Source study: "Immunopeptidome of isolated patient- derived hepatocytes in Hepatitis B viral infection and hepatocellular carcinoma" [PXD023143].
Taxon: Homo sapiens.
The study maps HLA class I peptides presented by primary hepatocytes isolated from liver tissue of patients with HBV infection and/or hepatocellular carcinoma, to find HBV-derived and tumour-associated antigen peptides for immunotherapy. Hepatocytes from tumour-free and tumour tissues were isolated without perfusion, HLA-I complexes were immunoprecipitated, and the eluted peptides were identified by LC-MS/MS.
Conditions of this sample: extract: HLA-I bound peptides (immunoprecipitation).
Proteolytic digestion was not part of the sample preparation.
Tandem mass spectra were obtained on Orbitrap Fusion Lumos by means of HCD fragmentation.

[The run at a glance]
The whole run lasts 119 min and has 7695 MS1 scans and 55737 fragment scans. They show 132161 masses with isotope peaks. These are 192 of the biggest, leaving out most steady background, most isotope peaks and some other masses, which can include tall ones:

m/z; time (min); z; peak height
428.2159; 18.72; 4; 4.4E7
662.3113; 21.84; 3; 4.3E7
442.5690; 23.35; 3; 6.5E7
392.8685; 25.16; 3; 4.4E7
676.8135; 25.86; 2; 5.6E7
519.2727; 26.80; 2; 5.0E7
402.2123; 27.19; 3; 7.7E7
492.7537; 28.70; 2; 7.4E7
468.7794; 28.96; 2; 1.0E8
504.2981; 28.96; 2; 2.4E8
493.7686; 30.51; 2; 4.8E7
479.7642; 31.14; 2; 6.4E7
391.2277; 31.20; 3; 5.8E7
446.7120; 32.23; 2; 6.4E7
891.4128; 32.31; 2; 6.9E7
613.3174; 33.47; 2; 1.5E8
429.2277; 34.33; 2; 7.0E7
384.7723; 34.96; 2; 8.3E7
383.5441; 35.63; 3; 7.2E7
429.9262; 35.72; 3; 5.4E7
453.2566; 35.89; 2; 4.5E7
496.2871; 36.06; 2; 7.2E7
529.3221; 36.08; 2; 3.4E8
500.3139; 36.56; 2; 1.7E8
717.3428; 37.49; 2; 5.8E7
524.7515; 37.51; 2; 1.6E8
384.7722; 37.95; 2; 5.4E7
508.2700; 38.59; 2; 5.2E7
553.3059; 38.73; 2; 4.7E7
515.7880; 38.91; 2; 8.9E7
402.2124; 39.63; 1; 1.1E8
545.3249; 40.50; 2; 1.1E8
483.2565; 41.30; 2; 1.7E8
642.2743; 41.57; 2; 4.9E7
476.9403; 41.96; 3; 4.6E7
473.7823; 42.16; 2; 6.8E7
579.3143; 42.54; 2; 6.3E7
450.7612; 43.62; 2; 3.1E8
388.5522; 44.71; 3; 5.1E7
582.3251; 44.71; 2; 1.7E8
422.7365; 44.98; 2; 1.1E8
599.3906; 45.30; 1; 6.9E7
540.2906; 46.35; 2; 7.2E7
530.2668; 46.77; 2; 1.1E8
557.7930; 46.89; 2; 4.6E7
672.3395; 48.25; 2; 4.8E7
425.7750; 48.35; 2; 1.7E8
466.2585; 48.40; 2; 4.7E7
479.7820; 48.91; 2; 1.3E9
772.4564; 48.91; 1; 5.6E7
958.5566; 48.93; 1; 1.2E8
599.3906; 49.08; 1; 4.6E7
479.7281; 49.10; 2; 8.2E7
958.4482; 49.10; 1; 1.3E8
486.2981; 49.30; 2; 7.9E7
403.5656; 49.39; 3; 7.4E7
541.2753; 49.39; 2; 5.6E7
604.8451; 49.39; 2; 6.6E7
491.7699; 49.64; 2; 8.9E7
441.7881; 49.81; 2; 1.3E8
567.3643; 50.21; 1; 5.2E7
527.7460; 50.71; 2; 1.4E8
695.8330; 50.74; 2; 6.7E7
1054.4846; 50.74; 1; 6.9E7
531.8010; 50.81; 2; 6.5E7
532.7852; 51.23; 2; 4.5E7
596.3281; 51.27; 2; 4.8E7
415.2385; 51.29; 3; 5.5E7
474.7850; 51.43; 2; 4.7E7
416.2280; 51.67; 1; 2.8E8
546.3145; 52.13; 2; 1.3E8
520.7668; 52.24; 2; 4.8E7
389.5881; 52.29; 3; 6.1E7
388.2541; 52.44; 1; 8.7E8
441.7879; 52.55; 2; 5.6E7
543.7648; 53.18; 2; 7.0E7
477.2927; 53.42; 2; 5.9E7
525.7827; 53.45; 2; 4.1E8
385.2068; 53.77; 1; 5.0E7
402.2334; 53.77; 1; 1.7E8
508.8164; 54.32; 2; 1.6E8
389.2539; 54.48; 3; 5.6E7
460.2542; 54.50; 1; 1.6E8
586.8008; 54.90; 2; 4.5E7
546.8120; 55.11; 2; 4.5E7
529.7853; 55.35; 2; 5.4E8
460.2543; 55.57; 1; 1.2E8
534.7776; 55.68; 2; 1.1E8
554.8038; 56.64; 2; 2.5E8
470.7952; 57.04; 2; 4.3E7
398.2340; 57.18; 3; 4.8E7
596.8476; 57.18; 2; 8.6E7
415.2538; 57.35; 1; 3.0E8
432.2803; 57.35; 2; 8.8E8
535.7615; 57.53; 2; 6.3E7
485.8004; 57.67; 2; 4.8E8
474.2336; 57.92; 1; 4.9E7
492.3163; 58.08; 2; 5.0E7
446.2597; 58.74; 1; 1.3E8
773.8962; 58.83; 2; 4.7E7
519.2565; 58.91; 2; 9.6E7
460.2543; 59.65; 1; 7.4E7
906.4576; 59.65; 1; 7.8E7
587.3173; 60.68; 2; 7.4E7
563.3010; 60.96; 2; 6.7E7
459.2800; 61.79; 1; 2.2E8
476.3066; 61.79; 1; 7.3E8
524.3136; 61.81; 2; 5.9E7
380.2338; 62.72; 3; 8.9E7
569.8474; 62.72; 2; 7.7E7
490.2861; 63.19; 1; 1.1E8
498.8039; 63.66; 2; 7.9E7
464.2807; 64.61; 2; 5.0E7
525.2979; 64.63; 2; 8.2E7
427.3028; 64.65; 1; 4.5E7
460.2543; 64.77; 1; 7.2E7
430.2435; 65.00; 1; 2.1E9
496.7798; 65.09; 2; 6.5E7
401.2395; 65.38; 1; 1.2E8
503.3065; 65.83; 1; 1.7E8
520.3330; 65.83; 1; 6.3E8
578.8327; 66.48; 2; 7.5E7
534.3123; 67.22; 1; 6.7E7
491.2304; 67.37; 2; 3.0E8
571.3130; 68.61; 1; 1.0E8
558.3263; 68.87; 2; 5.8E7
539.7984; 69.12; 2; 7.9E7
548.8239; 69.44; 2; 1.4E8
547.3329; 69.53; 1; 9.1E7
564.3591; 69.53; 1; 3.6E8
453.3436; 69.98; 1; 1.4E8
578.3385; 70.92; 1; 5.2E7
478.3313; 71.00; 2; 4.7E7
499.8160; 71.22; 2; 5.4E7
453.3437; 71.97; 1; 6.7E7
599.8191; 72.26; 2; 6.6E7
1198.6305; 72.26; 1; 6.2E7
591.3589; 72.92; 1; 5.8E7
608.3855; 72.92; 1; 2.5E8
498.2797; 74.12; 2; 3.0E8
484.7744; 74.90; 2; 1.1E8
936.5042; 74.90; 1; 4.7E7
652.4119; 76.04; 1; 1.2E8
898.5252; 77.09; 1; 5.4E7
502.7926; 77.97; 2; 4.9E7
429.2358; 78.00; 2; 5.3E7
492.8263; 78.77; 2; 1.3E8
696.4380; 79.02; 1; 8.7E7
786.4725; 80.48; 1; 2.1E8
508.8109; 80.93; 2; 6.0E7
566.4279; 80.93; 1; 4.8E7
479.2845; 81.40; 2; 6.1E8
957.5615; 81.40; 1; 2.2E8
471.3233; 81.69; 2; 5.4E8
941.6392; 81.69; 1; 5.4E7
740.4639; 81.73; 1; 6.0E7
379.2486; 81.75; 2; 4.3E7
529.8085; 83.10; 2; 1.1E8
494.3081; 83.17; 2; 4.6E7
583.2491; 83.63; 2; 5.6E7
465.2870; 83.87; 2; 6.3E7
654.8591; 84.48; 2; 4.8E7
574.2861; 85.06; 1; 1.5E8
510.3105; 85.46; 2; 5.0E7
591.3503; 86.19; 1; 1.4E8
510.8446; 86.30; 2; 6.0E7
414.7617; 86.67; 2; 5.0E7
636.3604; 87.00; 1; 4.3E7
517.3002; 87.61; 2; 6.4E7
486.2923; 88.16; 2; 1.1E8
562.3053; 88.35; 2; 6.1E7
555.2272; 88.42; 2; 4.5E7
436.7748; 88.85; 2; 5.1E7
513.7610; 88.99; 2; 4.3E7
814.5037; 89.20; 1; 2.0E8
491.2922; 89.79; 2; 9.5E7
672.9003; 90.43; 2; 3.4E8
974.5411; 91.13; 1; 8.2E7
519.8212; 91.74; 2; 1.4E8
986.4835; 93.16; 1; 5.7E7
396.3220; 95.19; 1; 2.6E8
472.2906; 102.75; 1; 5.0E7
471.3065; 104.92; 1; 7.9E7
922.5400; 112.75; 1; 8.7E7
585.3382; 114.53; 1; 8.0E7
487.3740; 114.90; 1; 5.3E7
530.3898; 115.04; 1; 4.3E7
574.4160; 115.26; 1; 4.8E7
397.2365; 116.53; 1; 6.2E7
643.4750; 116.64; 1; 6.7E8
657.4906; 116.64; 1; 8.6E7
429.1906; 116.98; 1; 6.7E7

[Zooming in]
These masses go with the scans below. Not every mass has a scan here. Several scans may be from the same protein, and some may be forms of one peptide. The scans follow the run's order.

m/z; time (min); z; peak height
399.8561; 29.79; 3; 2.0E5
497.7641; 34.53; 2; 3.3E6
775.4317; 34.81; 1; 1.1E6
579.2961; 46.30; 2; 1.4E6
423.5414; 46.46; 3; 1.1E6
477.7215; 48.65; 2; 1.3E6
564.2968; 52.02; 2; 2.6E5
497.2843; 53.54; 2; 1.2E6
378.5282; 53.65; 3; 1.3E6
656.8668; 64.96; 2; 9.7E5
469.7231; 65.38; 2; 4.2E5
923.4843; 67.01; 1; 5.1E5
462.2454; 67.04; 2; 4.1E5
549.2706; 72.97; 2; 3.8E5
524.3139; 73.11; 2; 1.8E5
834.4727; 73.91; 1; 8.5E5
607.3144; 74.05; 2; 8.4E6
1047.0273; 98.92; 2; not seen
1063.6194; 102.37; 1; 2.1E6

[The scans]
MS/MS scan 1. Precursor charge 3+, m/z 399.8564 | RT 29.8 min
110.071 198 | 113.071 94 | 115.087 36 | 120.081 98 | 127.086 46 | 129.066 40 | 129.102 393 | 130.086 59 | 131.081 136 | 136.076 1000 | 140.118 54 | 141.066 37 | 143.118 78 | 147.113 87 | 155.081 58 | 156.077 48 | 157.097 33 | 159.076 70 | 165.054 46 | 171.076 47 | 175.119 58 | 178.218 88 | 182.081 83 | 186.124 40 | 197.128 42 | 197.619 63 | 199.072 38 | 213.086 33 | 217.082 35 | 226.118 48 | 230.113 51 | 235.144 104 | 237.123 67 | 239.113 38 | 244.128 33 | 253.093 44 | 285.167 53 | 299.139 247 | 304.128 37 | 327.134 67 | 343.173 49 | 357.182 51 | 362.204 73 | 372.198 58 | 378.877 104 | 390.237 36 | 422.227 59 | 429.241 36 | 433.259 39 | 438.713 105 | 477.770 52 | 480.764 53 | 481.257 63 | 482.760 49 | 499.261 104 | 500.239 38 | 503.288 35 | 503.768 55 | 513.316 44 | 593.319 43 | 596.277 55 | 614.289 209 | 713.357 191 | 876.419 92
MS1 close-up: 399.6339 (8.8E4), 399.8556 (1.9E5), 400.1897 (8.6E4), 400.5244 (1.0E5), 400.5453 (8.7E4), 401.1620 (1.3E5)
Candidate: GTYYVDHTNK
Assignment confidence: firm
From: Protein salvador homolog 1 (SAV1, Q9H4B6)
Peak assignments: imm H (110.071), y1-18 (129.102), y1-17 (130.086), y2^2 (131.081), imm Y (136.076), b2-18 (141.066), y1 (147.113), b2 (159.076), internal HT (239.113), y2-17 (244.128), internal DH (253.093), internal YY-28 (299.139), b3-18 (304.128), internal YY (327.134), y6^2 (357.182), y3 (362.204), y7^2 (438.713), y4 (499.261), y5-18 (596.277), y5 (614.289), y6 (713.357), y7 (876.419)

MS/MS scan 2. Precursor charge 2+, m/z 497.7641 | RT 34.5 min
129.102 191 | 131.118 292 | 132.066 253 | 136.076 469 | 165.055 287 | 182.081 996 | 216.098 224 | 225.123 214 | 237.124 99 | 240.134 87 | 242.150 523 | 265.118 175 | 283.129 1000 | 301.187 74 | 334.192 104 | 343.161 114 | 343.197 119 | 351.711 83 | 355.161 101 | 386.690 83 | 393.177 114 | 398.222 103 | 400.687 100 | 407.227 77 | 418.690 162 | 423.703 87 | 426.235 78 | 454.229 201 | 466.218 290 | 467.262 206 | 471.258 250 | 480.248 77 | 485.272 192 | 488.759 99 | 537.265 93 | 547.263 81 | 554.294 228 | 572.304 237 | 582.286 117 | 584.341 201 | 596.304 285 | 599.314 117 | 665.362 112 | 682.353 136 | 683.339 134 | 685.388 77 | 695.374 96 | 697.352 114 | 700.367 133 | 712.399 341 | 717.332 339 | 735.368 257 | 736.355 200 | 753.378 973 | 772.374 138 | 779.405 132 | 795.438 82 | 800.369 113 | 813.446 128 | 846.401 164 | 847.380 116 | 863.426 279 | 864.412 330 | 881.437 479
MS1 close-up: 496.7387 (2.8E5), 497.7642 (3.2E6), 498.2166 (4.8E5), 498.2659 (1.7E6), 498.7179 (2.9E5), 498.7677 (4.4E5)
Candidate: IQKDVQTY
Assignment confidence: firm
From: Arsenite methyltransferase (AS3MT, Q9HBK9)
Peak assignments: imm Y (136.076), y1 (182.081), b2-17 (225.123), b2 (242.150), y2-18 (265.118), y2 (283.129), internal DVQ (343.161), internal KDV (343.197), y3-18 (393.177), b7-18^2 (398.222), b7^2 (407.227), b4-18 (467.262), internal QKDV (471.258), b4 (485.272), prec-18^2 (488.759), b5 (584.341), b6-17 (695.374), b6 (712.399), y6-18 (735.368), y6-17 (736.355), y6 (753.378), b7-18 (795.438), b7 (813.446), y7-18 (863.426), y7-17 (864.412), y7 (881.437)

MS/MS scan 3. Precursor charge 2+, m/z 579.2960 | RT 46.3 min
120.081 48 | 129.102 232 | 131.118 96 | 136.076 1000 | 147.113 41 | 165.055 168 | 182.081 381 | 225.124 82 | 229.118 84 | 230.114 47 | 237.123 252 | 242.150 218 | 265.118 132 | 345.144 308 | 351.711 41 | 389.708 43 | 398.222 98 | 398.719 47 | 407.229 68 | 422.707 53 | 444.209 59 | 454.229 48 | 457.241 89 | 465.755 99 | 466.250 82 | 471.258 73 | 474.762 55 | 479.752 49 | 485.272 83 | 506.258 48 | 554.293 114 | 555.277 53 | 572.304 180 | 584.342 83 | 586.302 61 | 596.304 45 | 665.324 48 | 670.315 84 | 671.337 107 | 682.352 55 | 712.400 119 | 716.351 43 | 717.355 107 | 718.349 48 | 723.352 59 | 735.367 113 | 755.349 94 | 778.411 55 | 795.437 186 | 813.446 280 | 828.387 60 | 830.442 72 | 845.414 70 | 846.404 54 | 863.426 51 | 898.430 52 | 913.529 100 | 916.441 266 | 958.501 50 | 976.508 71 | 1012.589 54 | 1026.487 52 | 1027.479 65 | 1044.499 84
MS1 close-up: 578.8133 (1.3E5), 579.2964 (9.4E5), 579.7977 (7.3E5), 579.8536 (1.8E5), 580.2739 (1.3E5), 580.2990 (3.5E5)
Relative to scan 2, this peptide measures about 163.06 Da heavier. The peaks in common include scan 2's b2, b4, b5, b6, b7, b7^2 and y1. Moved by the same mass: scan 2's y6 to 916.441 (y7 here), y7 to 1044.499 (y8 here).
Candidate: IQKDVQTYY
Assignment confidence: firm
From: Arsenite methyltransferase (AS3MT, Q9HBK9)
Peak assignments: imm Y (136.076), y1 (182.081), b2-17 (225.124), internal QT (230.114), internal TY-28 (237.123), b2 (242.150), internal TY (265.118), y2 (345.144), b7-18^2 (398.222), b7^2 (407.229), internal DVQT (444.209), internal QKDV (471.258), b8-18^2 (479.752), b4 (485.272), b5 (584.342), b6 (712.400), b7-18 (795.437), b7 (813.446), y7-18 (898.430), y7 (916.441), b8-18 (958.501), b8 (976.508), y8-18 (1026.487), y8-17 (1027.479), y8 (1044.499)

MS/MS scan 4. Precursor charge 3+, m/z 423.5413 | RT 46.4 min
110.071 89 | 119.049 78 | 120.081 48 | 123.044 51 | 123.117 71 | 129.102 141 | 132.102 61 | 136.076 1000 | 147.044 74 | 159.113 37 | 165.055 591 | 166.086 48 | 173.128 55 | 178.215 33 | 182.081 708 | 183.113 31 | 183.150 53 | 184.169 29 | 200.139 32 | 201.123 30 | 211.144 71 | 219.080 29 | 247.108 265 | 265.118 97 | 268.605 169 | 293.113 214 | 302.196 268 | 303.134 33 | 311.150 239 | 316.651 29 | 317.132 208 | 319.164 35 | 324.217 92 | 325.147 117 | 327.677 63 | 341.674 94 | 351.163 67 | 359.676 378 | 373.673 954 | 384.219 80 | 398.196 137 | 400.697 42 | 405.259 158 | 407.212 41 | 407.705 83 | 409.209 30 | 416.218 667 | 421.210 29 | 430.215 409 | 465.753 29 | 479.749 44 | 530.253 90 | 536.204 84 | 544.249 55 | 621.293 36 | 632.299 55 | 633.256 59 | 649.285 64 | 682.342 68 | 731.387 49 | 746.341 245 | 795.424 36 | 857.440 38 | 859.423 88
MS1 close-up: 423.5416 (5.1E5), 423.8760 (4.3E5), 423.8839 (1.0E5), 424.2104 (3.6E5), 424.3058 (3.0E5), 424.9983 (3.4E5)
Candidate: LPHM[Oxidation]HNIVEY
Assignment confidence: firm
From: Transportin-1 (TNPO1, Q92973)
Peak assignments: imm H (110.071), imm Y (136.076), y1 (182.081), a2 (183.150), b2 (211.144), y2-18 (293.113), b5^2 (316.651), b6^2 (373.673), b7-18^2 (421.210), b7^2 (430.215), b8^2 (479.749), internal HM[Oxidation]HN (536.204), b5 (632.299), internal PHM[Oxidation]HN (633.256), b6-64 (682.342), b6 (746.341), b7-64 (795.424), b7 (859.423)

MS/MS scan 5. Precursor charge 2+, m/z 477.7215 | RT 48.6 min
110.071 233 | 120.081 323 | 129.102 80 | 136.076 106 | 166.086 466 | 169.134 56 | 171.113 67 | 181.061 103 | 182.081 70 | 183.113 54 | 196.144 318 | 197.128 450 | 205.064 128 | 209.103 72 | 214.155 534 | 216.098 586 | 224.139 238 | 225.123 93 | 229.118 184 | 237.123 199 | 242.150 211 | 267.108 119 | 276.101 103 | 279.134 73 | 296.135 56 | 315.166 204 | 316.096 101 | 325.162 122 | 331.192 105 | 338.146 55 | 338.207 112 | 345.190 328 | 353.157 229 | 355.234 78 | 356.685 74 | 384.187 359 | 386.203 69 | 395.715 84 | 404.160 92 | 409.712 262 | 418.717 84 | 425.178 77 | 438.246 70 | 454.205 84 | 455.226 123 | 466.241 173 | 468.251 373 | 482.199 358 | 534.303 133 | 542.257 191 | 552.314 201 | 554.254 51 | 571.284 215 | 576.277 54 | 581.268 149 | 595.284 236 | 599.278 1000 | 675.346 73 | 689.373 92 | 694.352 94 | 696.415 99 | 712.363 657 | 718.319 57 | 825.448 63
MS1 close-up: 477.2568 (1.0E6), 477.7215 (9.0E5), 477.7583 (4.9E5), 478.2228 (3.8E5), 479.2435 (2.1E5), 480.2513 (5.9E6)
Candidate: SQVAQGM[Oxidation]AF
Assignment confidence: firm
From: Macrophage colony-stimulating factor 1 receptor (CSF1R, P07333)
Peak assignments: imm F (120.081), y1 (166.086), b2 (216.098), y2 (237.123), b3 (315.166), b4 (386.203), b6-17 (554.254), b6 (571.284), y6-64 (576.277), y7-64 (675.346), b7 (718.319)
Probably mixed in: QLLGSAHEV (2+), giving b2 (242.150), b3 (355.234), y3 (384.187), y4 (455.226), y5 (542.257), y6 (599.278), y7 (712.363), y8 (825.448)

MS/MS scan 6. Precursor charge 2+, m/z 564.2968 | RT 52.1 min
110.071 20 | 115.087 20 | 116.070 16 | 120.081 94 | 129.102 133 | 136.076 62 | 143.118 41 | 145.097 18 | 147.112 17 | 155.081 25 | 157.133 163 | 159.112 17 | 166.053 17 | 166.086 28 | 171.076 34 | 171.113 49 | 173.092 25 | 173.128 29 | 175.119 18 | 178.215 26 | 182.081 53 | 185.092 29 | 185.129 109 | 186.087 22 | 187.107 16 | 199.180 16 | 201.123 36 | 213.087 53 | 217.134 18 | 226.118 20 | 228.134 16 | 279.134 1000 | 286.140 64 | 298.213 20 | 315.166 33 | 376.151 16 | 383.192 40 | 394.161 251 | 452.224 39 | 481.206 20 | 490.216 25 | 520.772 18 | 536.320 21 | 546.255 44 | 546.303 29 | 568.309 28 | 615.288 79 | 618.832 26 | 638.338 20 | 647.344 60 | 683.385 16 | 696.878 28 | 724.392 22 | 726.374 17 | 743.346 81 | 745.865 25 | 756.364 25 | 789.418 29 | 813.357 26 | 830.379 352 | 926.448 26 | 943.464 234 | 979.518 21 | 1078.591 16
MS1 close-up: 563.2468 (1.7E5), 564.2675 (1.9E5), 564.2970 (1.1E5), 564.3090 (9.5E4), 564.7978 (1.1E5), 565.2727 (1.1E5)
Candidate: AIISQYYNR
Assignment confidence: firm
From: Transmembrane channel-like protein 6 (TMC6, Q7Z403)
Peak assignments: imm Y (136.076), a2 (157.133), y1 (175.119), b2 (185.129), b3 (298.213), y3 (452.224), y4 (615.288), y5 (743.346), y6-17 (813.357), y6 (830.379), y7 (943.464)

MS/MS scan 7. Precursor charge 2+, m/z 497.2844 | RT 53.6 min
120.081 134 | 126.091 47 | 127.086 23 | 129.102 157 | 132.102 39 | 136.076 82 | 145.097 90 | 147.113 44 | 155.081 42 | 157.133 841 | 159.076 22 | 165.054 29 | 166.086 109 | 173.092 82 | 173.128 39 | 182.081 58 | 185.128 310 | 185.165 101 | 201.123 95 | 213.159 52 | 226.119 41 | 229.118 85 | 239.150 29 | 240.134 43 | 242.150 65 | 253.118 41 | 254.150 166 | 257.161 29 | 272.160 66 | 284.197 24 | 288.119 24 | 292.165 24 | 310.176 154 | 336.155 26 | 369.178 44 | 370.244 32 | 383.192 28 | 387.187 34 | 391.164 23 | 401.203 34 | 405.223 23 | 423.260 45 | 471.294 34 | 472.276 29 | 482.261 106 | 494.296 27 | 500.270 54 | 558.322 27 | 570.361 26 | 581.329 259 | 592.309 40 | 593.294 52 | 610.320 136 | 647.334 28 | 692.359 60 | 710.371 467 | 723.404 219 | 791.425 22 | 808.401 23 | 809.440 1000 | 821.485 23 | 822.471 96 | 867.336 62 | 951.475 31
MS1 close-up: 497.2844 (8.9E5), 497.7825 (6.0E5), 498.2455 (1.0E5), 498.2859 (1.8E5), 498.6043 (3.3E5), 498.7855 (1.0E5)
Candidate: AIVESALYK
Assignment confidence: firm
From: Ras and Rab interactor 3 (RIN3, Q8TB24)
Peak assignments: y1-18 (129.102), imm Y (136.076), y1 (147.113), a2 (157.133), internal SA (159.076), b2 (185.128), internal IV-28 (185.165), internal VE-28 (201.123), internal IV (213.159), internal VE (229.118), b3 (284.197), internal ESA (288.119), y2-18 (292.165), y2 (310.176), internal VESA (387.187), internal ESAL (401.203), y7^2 (405.223), y3 (423.260), a5 (472.276), b5-18 (482.261), y4 (494.296), b5 (500.270), y5 (581.329), y6-18 (692.359), y6 (710.371), y7-18 (791.425), y7 (809.440)
Probably mixed in: ATVLQKTSF (2+), giving y1 (166.086), b2 (173.092), y2 (253.118), b3 (272.160), y5 (610.320), y6 (723.404), y7 (822.471)

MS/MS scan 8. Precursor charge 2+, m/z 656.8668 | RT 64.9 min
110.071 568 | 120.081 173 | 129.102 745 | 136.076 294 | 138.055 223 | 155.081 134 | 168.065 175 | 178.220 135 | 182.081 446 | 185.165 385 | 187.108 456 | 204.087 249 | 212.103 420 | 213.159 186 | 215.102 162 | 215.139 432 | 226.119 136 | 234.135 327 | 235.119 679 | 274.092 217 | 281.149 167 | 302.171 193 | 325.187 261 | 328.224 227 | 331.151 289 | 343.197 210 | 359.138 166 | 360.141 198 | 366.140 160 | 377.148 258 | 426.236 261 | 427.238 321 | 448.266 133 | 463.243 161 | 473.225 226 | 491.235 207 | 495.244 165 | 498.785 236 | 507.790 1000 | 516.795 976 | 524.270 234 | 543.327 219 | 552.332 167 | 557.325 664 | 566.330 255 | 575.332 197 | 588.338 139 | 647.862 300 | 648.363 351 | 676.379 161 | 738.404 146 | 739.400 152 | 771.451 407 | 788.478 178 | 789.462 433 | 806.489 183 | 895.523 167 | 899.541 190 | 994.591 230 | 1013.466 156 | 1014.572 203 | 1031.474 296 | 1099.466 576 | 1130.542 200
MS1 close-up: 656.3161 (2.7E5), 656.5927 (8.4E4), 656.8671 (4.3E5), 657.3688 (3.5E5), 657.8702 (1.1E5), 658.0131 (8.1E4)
Candidate: HPNIITLKDVY
Assignment confidence: firm
From: Ribosomal protein S6 kinase alpha-3 (RPS6KA3, P51812) (or a close relative)
Peak assignments: imm H (110.071), imm Y (136.076), y1 (182.081), internal DV-28 (187.108), internal PN (212.103), internal DV (215.102), internal IT (215.139), b2 (235.119), y2 (281.149), internal PNI (325.187), internal IIT (328.224), b3-18 (331.151), internal KDV (343.197), b9-18^2 (507.790), b9^2 (516.795), y4 (524.270), b5-18 (557.325), b10^2 (566.330), b5 (575.332), y10^2 (588.338), prec-18^2 (647.862), prec-18^2 isotope (648.363), b6 (676.379), y6 (738.404), b7-18 (771.451), b7 (789.462), b8-18 (899.541), b9-18 (1014.572)

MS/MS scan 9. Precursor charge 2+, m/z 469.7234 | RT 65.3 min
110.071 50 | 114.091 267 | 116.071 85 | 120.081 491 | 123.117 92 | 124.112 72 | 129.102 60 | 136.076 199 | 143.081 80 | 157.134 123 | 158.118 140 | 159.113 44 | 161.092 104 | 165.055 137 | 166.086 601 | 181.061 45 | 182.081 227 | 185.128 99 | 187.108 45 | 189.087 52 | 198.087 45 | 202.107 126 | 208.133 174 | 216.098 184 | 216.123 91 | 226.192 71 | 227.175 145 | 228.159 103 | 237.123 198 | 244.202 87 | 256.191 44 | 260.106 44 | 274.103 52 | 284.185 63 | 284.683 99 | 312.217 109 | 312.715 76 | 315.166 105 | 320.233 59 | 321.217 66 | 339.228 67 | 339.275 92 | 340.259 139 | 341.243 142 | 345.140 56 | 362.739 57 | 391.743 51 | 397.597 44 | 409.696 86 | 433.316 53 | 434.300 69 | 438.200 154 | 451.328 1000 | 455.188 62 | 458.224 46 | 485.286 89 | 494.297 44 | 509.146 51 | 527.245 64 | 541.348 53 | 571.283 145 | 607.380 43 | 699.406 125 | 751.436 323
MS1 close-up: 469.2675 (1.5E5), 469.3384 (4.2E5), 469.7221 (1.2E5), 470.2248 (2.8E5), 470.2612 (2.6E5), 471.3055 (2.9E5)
Relative to scan 5, the neutral mass is about 16.00 Da lighter. Shared peaks include scan 5's b2, b3, b6, y1 and y2.
Candidate: SQVAQGMAF
Assignment confidence: firm
From: Macrophage colony-stimulating factor 1 receptor (CSF1R, P07333)
Peak assignments: imm F (120.081), y1 (166.086), b2-18 (198.087), b2 (216.098), y2 (237.123), internal GMA (260.106), b3 (315.166), b6 (571.283)

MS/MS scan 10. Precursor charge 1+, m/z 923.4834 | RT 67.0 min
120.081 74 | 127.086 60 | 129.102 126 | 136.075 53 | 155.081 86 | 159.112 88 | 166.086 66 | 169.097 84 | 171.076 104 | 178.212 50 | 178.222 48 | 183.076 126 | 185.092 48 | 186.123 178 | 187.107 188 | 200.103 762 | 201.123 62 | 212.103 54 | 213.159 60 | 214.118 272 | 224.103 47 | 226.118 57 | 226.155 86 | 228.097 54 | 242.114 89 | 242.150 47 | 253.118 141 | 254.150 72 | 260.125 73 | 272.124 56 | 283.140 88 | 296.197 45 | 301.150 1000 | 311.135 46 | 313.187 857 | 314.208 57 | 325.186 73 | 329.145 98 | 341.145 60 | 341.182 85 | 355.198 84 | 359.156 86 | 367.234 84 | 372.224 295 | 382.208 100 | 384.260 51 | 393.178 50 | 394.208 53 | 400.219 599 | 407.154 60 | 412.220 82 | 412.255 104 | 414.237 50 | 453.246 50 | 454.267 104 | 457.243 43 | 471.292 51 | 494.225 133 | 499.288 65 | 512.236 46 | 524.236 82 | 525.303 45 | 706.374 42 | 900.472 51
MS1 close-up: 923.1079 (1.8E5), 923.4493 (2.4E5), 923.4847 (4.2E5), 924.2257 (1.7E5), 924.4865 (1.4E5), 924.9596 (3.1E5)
Candidate: AQLVTGTSF
Assignment confidence: firm
From: Disintegrin and metalloproteinase domain-containing protein 15 (ADAM15, Q13444)
Peak assignments: imm F (120.081), y1 (166.086), b2 (200.103), internal TGT-18 (242.114), y2 (253.118), internal TGT (260.125), internal LVT-18 (296.197), b3 (313.187), internal LVT (314.208), a4 (384.260), y4-18 (393.178), b4 (412.255), y5-18 (494.225), y5 (512.236), y7-18 (706.374)

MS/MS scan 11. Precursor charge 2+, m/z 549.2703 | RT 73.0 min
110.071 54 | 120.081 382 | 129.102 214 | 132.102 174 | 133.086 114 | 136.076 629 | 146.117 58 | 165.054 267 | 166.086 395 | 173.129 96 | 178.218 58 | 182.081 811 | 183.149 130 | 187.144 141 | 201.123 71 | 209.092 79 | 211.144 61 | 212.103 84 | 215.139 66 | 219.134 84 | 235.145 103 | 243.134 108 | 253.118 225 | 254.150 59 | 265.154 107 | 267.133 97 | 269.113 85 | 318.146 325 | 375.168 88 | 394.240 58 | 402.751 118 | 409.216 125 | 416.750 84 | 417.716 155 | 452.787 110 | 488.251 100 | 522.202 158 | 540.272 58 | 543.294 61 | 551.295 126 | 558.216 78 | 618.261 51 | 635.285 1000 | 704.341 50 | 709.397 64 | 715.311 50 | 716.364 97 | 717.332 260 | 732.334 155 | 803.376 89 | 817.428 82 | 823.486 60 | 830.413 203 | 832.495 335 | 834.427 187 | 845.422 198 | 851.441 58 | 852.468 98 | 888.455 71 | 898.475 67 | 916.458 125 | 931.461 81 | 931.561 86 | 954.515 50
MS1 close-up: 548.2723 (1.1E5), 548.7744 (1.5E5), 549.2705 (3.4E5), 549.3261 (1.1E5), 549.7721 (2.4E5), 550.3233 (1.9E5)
Candidate: LPYNM[Oxidation]PLAY
Assignment confidence: firm
From: Transmembrane channel-like protein 6 (TMC6, Q7Z403)
Peak assignments: imm Y (136.076), y1 (182.081), a2 (183.149), b2 (211.144), y2 (253.118), internal PYN (375.168), b4 (488.251), internal PYNM[Oxidation] (522.202), b5-17 (618.261), b5 (635.285), a6 (704.341), b6-17 (715.311), b6 (732.334), a7 (817.428), b7 (845.422), b8 (916.458)

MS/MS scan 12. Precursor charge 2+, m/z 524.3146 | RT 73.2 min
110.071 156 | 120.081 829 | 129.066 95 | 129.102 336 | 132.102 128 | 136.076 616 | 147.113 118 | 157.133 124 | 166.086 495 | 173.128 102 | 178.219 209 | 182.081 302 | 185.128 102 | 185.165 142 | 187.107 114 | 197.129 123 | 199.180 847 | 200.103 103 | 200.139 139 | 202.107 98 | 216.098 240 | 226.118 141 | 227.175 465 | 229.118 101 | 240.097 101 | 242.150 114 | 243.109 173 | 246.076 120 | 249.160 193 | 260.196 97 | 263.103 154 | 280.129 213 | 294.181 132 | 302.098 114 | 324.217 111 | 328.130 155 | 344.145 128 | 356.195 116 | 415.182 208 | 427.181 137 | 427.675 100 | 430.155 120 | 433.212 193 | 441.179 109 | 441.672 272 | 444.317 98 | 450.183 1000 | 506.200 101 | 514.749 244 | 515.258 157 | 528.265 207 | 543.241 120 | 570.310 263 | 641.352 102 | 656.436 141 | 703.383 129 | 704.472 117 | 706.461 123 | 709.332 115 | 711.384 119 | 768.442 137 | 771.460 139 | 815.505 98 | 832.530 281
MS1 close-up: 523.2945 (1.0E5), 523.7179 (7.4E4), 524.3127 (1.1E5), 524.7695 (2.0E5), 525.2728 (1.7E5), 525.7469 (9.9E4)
Candidate: SQQLFLALK
Assignment confidence: good
From: Serine/threonine-protein kinase PRP4 homolog (PRP4K, Q13523)
Peak assignments: imm F (120.081), y1-18 (129.102), y1 (147.113), b2 (216.098), y2 (260.196), y4 (444.317), y6 (704.472), y7-17 (815.505), y7 (832.530)

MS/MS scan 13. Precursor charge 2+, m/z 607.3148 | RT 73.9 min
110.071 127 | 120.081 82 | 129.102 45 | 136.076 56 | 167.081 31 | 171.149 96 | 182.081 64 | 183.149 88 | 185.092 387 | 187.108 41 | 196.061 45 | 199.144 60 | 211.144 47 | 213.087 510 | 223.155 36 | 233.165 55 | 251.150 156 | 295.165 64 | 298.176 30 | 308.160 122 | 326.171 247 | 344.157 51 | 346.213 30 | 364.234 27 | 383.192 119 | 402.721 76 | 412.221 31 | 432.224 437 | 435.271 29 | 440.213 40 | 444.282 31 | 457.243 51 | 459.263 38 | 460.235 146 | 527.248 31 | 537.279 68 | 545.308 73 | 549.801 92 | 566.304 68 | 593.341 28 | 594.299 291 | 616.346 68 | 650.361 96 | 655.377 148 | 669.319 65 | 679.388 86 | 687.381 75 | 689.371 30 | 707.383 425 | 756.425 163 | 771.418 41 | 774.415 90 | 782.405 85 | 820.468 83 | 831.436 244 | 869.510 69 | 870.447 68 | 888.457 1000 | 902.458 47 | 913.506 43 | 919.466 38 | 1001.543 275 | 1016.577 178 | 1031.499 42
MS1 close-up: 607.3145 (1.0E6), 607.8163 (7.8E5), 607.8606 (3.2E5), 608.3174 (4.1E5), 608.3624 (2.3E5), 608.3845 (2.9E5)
Candidate: DPLGGSAAIHLY
Assignment confidence: firm
From: Macrophage colony-stimulating factor 1 receptor (CSF1R, P07333)
Peak assignments: imm H (110.071), imm Y (136.076), y1 (182.081), internal PL-28 (183.149), a2 (185.092), internal PL (211.144), b2 (213.087), internal IH-28 (223.155), internal IH (251.150), y2 (295.165), a3 (298.176), b3-18 (308.160), b3 (326.171), internal IHL (364.234), b4 (383.192), a5 (412.221), y3 (432.224), internal AIHL (435.271), b5 (440.213), b10^2 (460.235), b6 (527.248), y4 (545.308), y11^2 (549.801), y5 (616.346), b8 (669.319), y6 (687.381), y7 (774.415), b9 (782.405), y8 (831.436), y9-18 (870.447), y9 (888.457), b10 (919.466), y10 (1001.543)
Probably mixed in: VVFITPNPLSK (2+), giving b2 (199.144), b3 (346.213), y4 (444.282), y6 (655.377), y7 (756.425), y8 (869.510), y9 (1016.577)

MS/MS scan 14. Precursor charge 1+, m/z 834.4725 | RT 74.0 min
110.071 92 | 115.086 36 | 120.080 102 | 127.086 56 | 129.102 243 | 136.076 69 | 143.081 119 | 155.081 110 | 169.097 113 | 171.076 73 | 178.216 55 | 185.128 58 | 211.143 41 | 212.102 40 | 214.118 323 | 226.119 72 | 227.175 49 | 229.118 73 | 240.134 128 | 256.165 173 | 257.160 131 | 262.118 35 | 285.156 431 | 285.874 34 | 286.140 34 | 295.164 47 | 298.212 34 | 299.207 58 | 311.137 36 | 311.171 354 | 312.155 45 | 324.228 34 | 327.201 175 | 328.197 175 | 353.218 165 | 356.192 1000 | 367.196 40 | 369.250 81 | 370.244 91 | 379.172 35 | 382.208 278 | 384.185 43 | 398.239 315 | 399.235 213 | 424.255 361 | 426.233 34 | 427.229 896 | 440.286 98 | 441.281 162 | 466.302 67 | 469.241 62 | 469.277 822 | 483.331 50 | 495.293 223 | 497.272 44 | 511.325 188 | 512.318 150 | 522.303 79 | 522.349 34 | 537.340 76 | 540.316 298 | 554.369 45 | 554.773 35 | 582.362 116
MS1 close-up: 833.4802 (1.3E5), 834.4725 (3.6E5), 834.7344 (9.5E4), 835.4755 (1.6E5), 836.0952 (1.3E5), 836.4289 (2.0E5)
Candidate: AAAAAALLY
Assignment confidence: firm
From: mRNA decay activator protein ZFP36L2 (ZFP36L2, P47974)
Peak assignments: a2 (115.086), imm Y (136.076), b2 (143.081), b3 (214.118), internal AAL (256.165), a4 (257.160), b4 (285.156), y2 (295.164), internal ALL (298.212), internal AAAL (327.201), a5 (328.197), b5 (356.192), internal AALL (369.250), a6 (399.235), b6 (427.229), a7 (512.318), b7-18 (522.303), b7 (540.316)

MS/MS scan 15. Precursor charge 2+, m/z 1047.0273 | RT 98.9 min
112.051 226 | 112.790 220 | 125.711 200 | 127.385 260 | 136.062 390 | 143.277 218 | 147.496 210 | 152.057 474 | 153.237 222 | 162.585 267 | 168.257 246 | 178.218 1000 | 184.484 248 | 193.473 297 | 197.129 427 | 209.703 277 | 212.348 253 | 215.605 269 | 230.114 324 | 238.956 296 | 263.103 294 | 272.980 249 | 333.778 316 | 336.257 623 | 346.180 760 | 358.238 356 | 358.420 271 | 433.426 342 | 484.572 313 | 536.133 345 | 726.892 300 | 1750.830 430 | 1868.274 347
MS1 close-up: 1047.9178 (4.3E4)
Candidate: none found

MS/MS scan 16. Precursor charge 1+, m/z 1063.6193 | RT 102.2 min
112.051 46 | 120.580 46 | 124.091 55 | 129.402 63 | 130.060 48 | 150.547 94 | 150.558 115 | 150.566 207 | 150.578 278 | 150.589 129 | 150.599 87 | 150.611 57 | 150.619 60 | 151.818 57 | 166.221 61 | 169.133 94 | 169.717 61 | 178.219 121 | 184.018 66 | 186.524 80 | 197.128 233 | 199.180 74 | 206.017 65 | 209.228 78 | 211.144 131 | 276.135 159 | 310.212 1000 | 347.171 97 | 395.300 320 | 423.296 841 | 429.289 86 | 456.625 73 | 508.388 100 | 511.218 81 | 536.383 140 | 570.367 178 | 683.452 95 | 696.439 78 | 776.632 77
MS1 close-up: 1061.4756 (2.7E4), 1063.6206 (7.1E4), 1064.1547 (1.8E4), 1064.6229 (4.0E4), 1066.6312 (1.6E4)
Candidate: IPVLIFQAY
Assignment confidence: firm
From: Interferon-induced transmembrane protein 3 (IFITM3, Q01628)
Peak assignments: b2 (211.144), b3 (310.212), internal FQA (347.171), a4 (395.300), b4 (423.296), a5 (508.388), y4-17 (511.218), b5 (536.383), internal PVLIF (570.367), b6 (683.452)

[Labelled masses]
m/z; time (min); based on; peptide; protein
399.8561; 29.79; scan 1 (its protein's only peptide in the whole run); GTYYVDHTNK; SAV1 (rests on one peptide)
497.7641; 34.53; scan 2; IQKDVQTY; AS3MT
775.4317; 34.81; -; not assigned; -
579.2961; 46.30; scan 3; IQKDVQTYY; AS3MT
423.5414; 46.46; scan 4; LPHM[Oxidation]HNIVEY; TNPO1
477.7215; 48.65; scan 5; SQVAQGM[Oxidation]AF; CSF1R
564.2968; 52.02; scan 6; AIISQYYNR; TMC6
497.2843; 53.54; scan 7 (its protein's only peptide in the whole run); AIVESALYK; RIN3 (rests on one peptide)
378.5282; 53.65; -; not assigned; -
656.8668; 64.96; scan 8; HPNIITLKDVY; RPS6KA3 (or a close relative)
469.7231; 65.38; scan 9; SQVAQGMAF; CSF1R
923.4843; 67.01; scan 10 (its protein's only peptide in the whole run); AQLVTGTSF; ADAM15 (rests on one peptide)
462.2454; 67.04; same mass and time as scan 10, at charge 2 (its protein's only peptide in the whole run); AQLVTGTSF; ADAM15 (rests on one peptide)
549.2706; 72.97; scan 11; LPYNM[Oxidation]PLAY; TMC6
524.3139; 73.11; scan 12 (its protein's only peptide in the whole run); SQQLFLALK; PRP4K (rests on one peptide)
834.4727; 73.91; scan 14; AAAAAALLY; ZFP36L2
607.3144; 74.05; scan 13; DPLGGSAAIHLY; CSF1R
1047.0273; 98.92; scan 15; not assigned; -
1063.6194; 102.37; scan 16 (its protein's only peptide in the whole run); IPVLIFQAY; IFITM3 (rests on one peptide)

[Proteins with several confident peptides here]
- Scans 2 and 3: 2 peptides of Arsenite methyltransferase (AS3MT, Q9HBK9). These scans cover residues 9-17 of its 375 residues.
- Scans 5, 9 and 13: 2 peptides of Macrophage colony-stimulating factor 1 receptor (CSF1R, P07333). These scans cover residues 89-100 and 760-768 of its 972 residues.
- Scans 6 and 11: 2 peptides of Transmembrane channel-like protein 6 (TMC6, Q7Z403). These scans cover residues 96-104 and 335-343 of its 805 residues.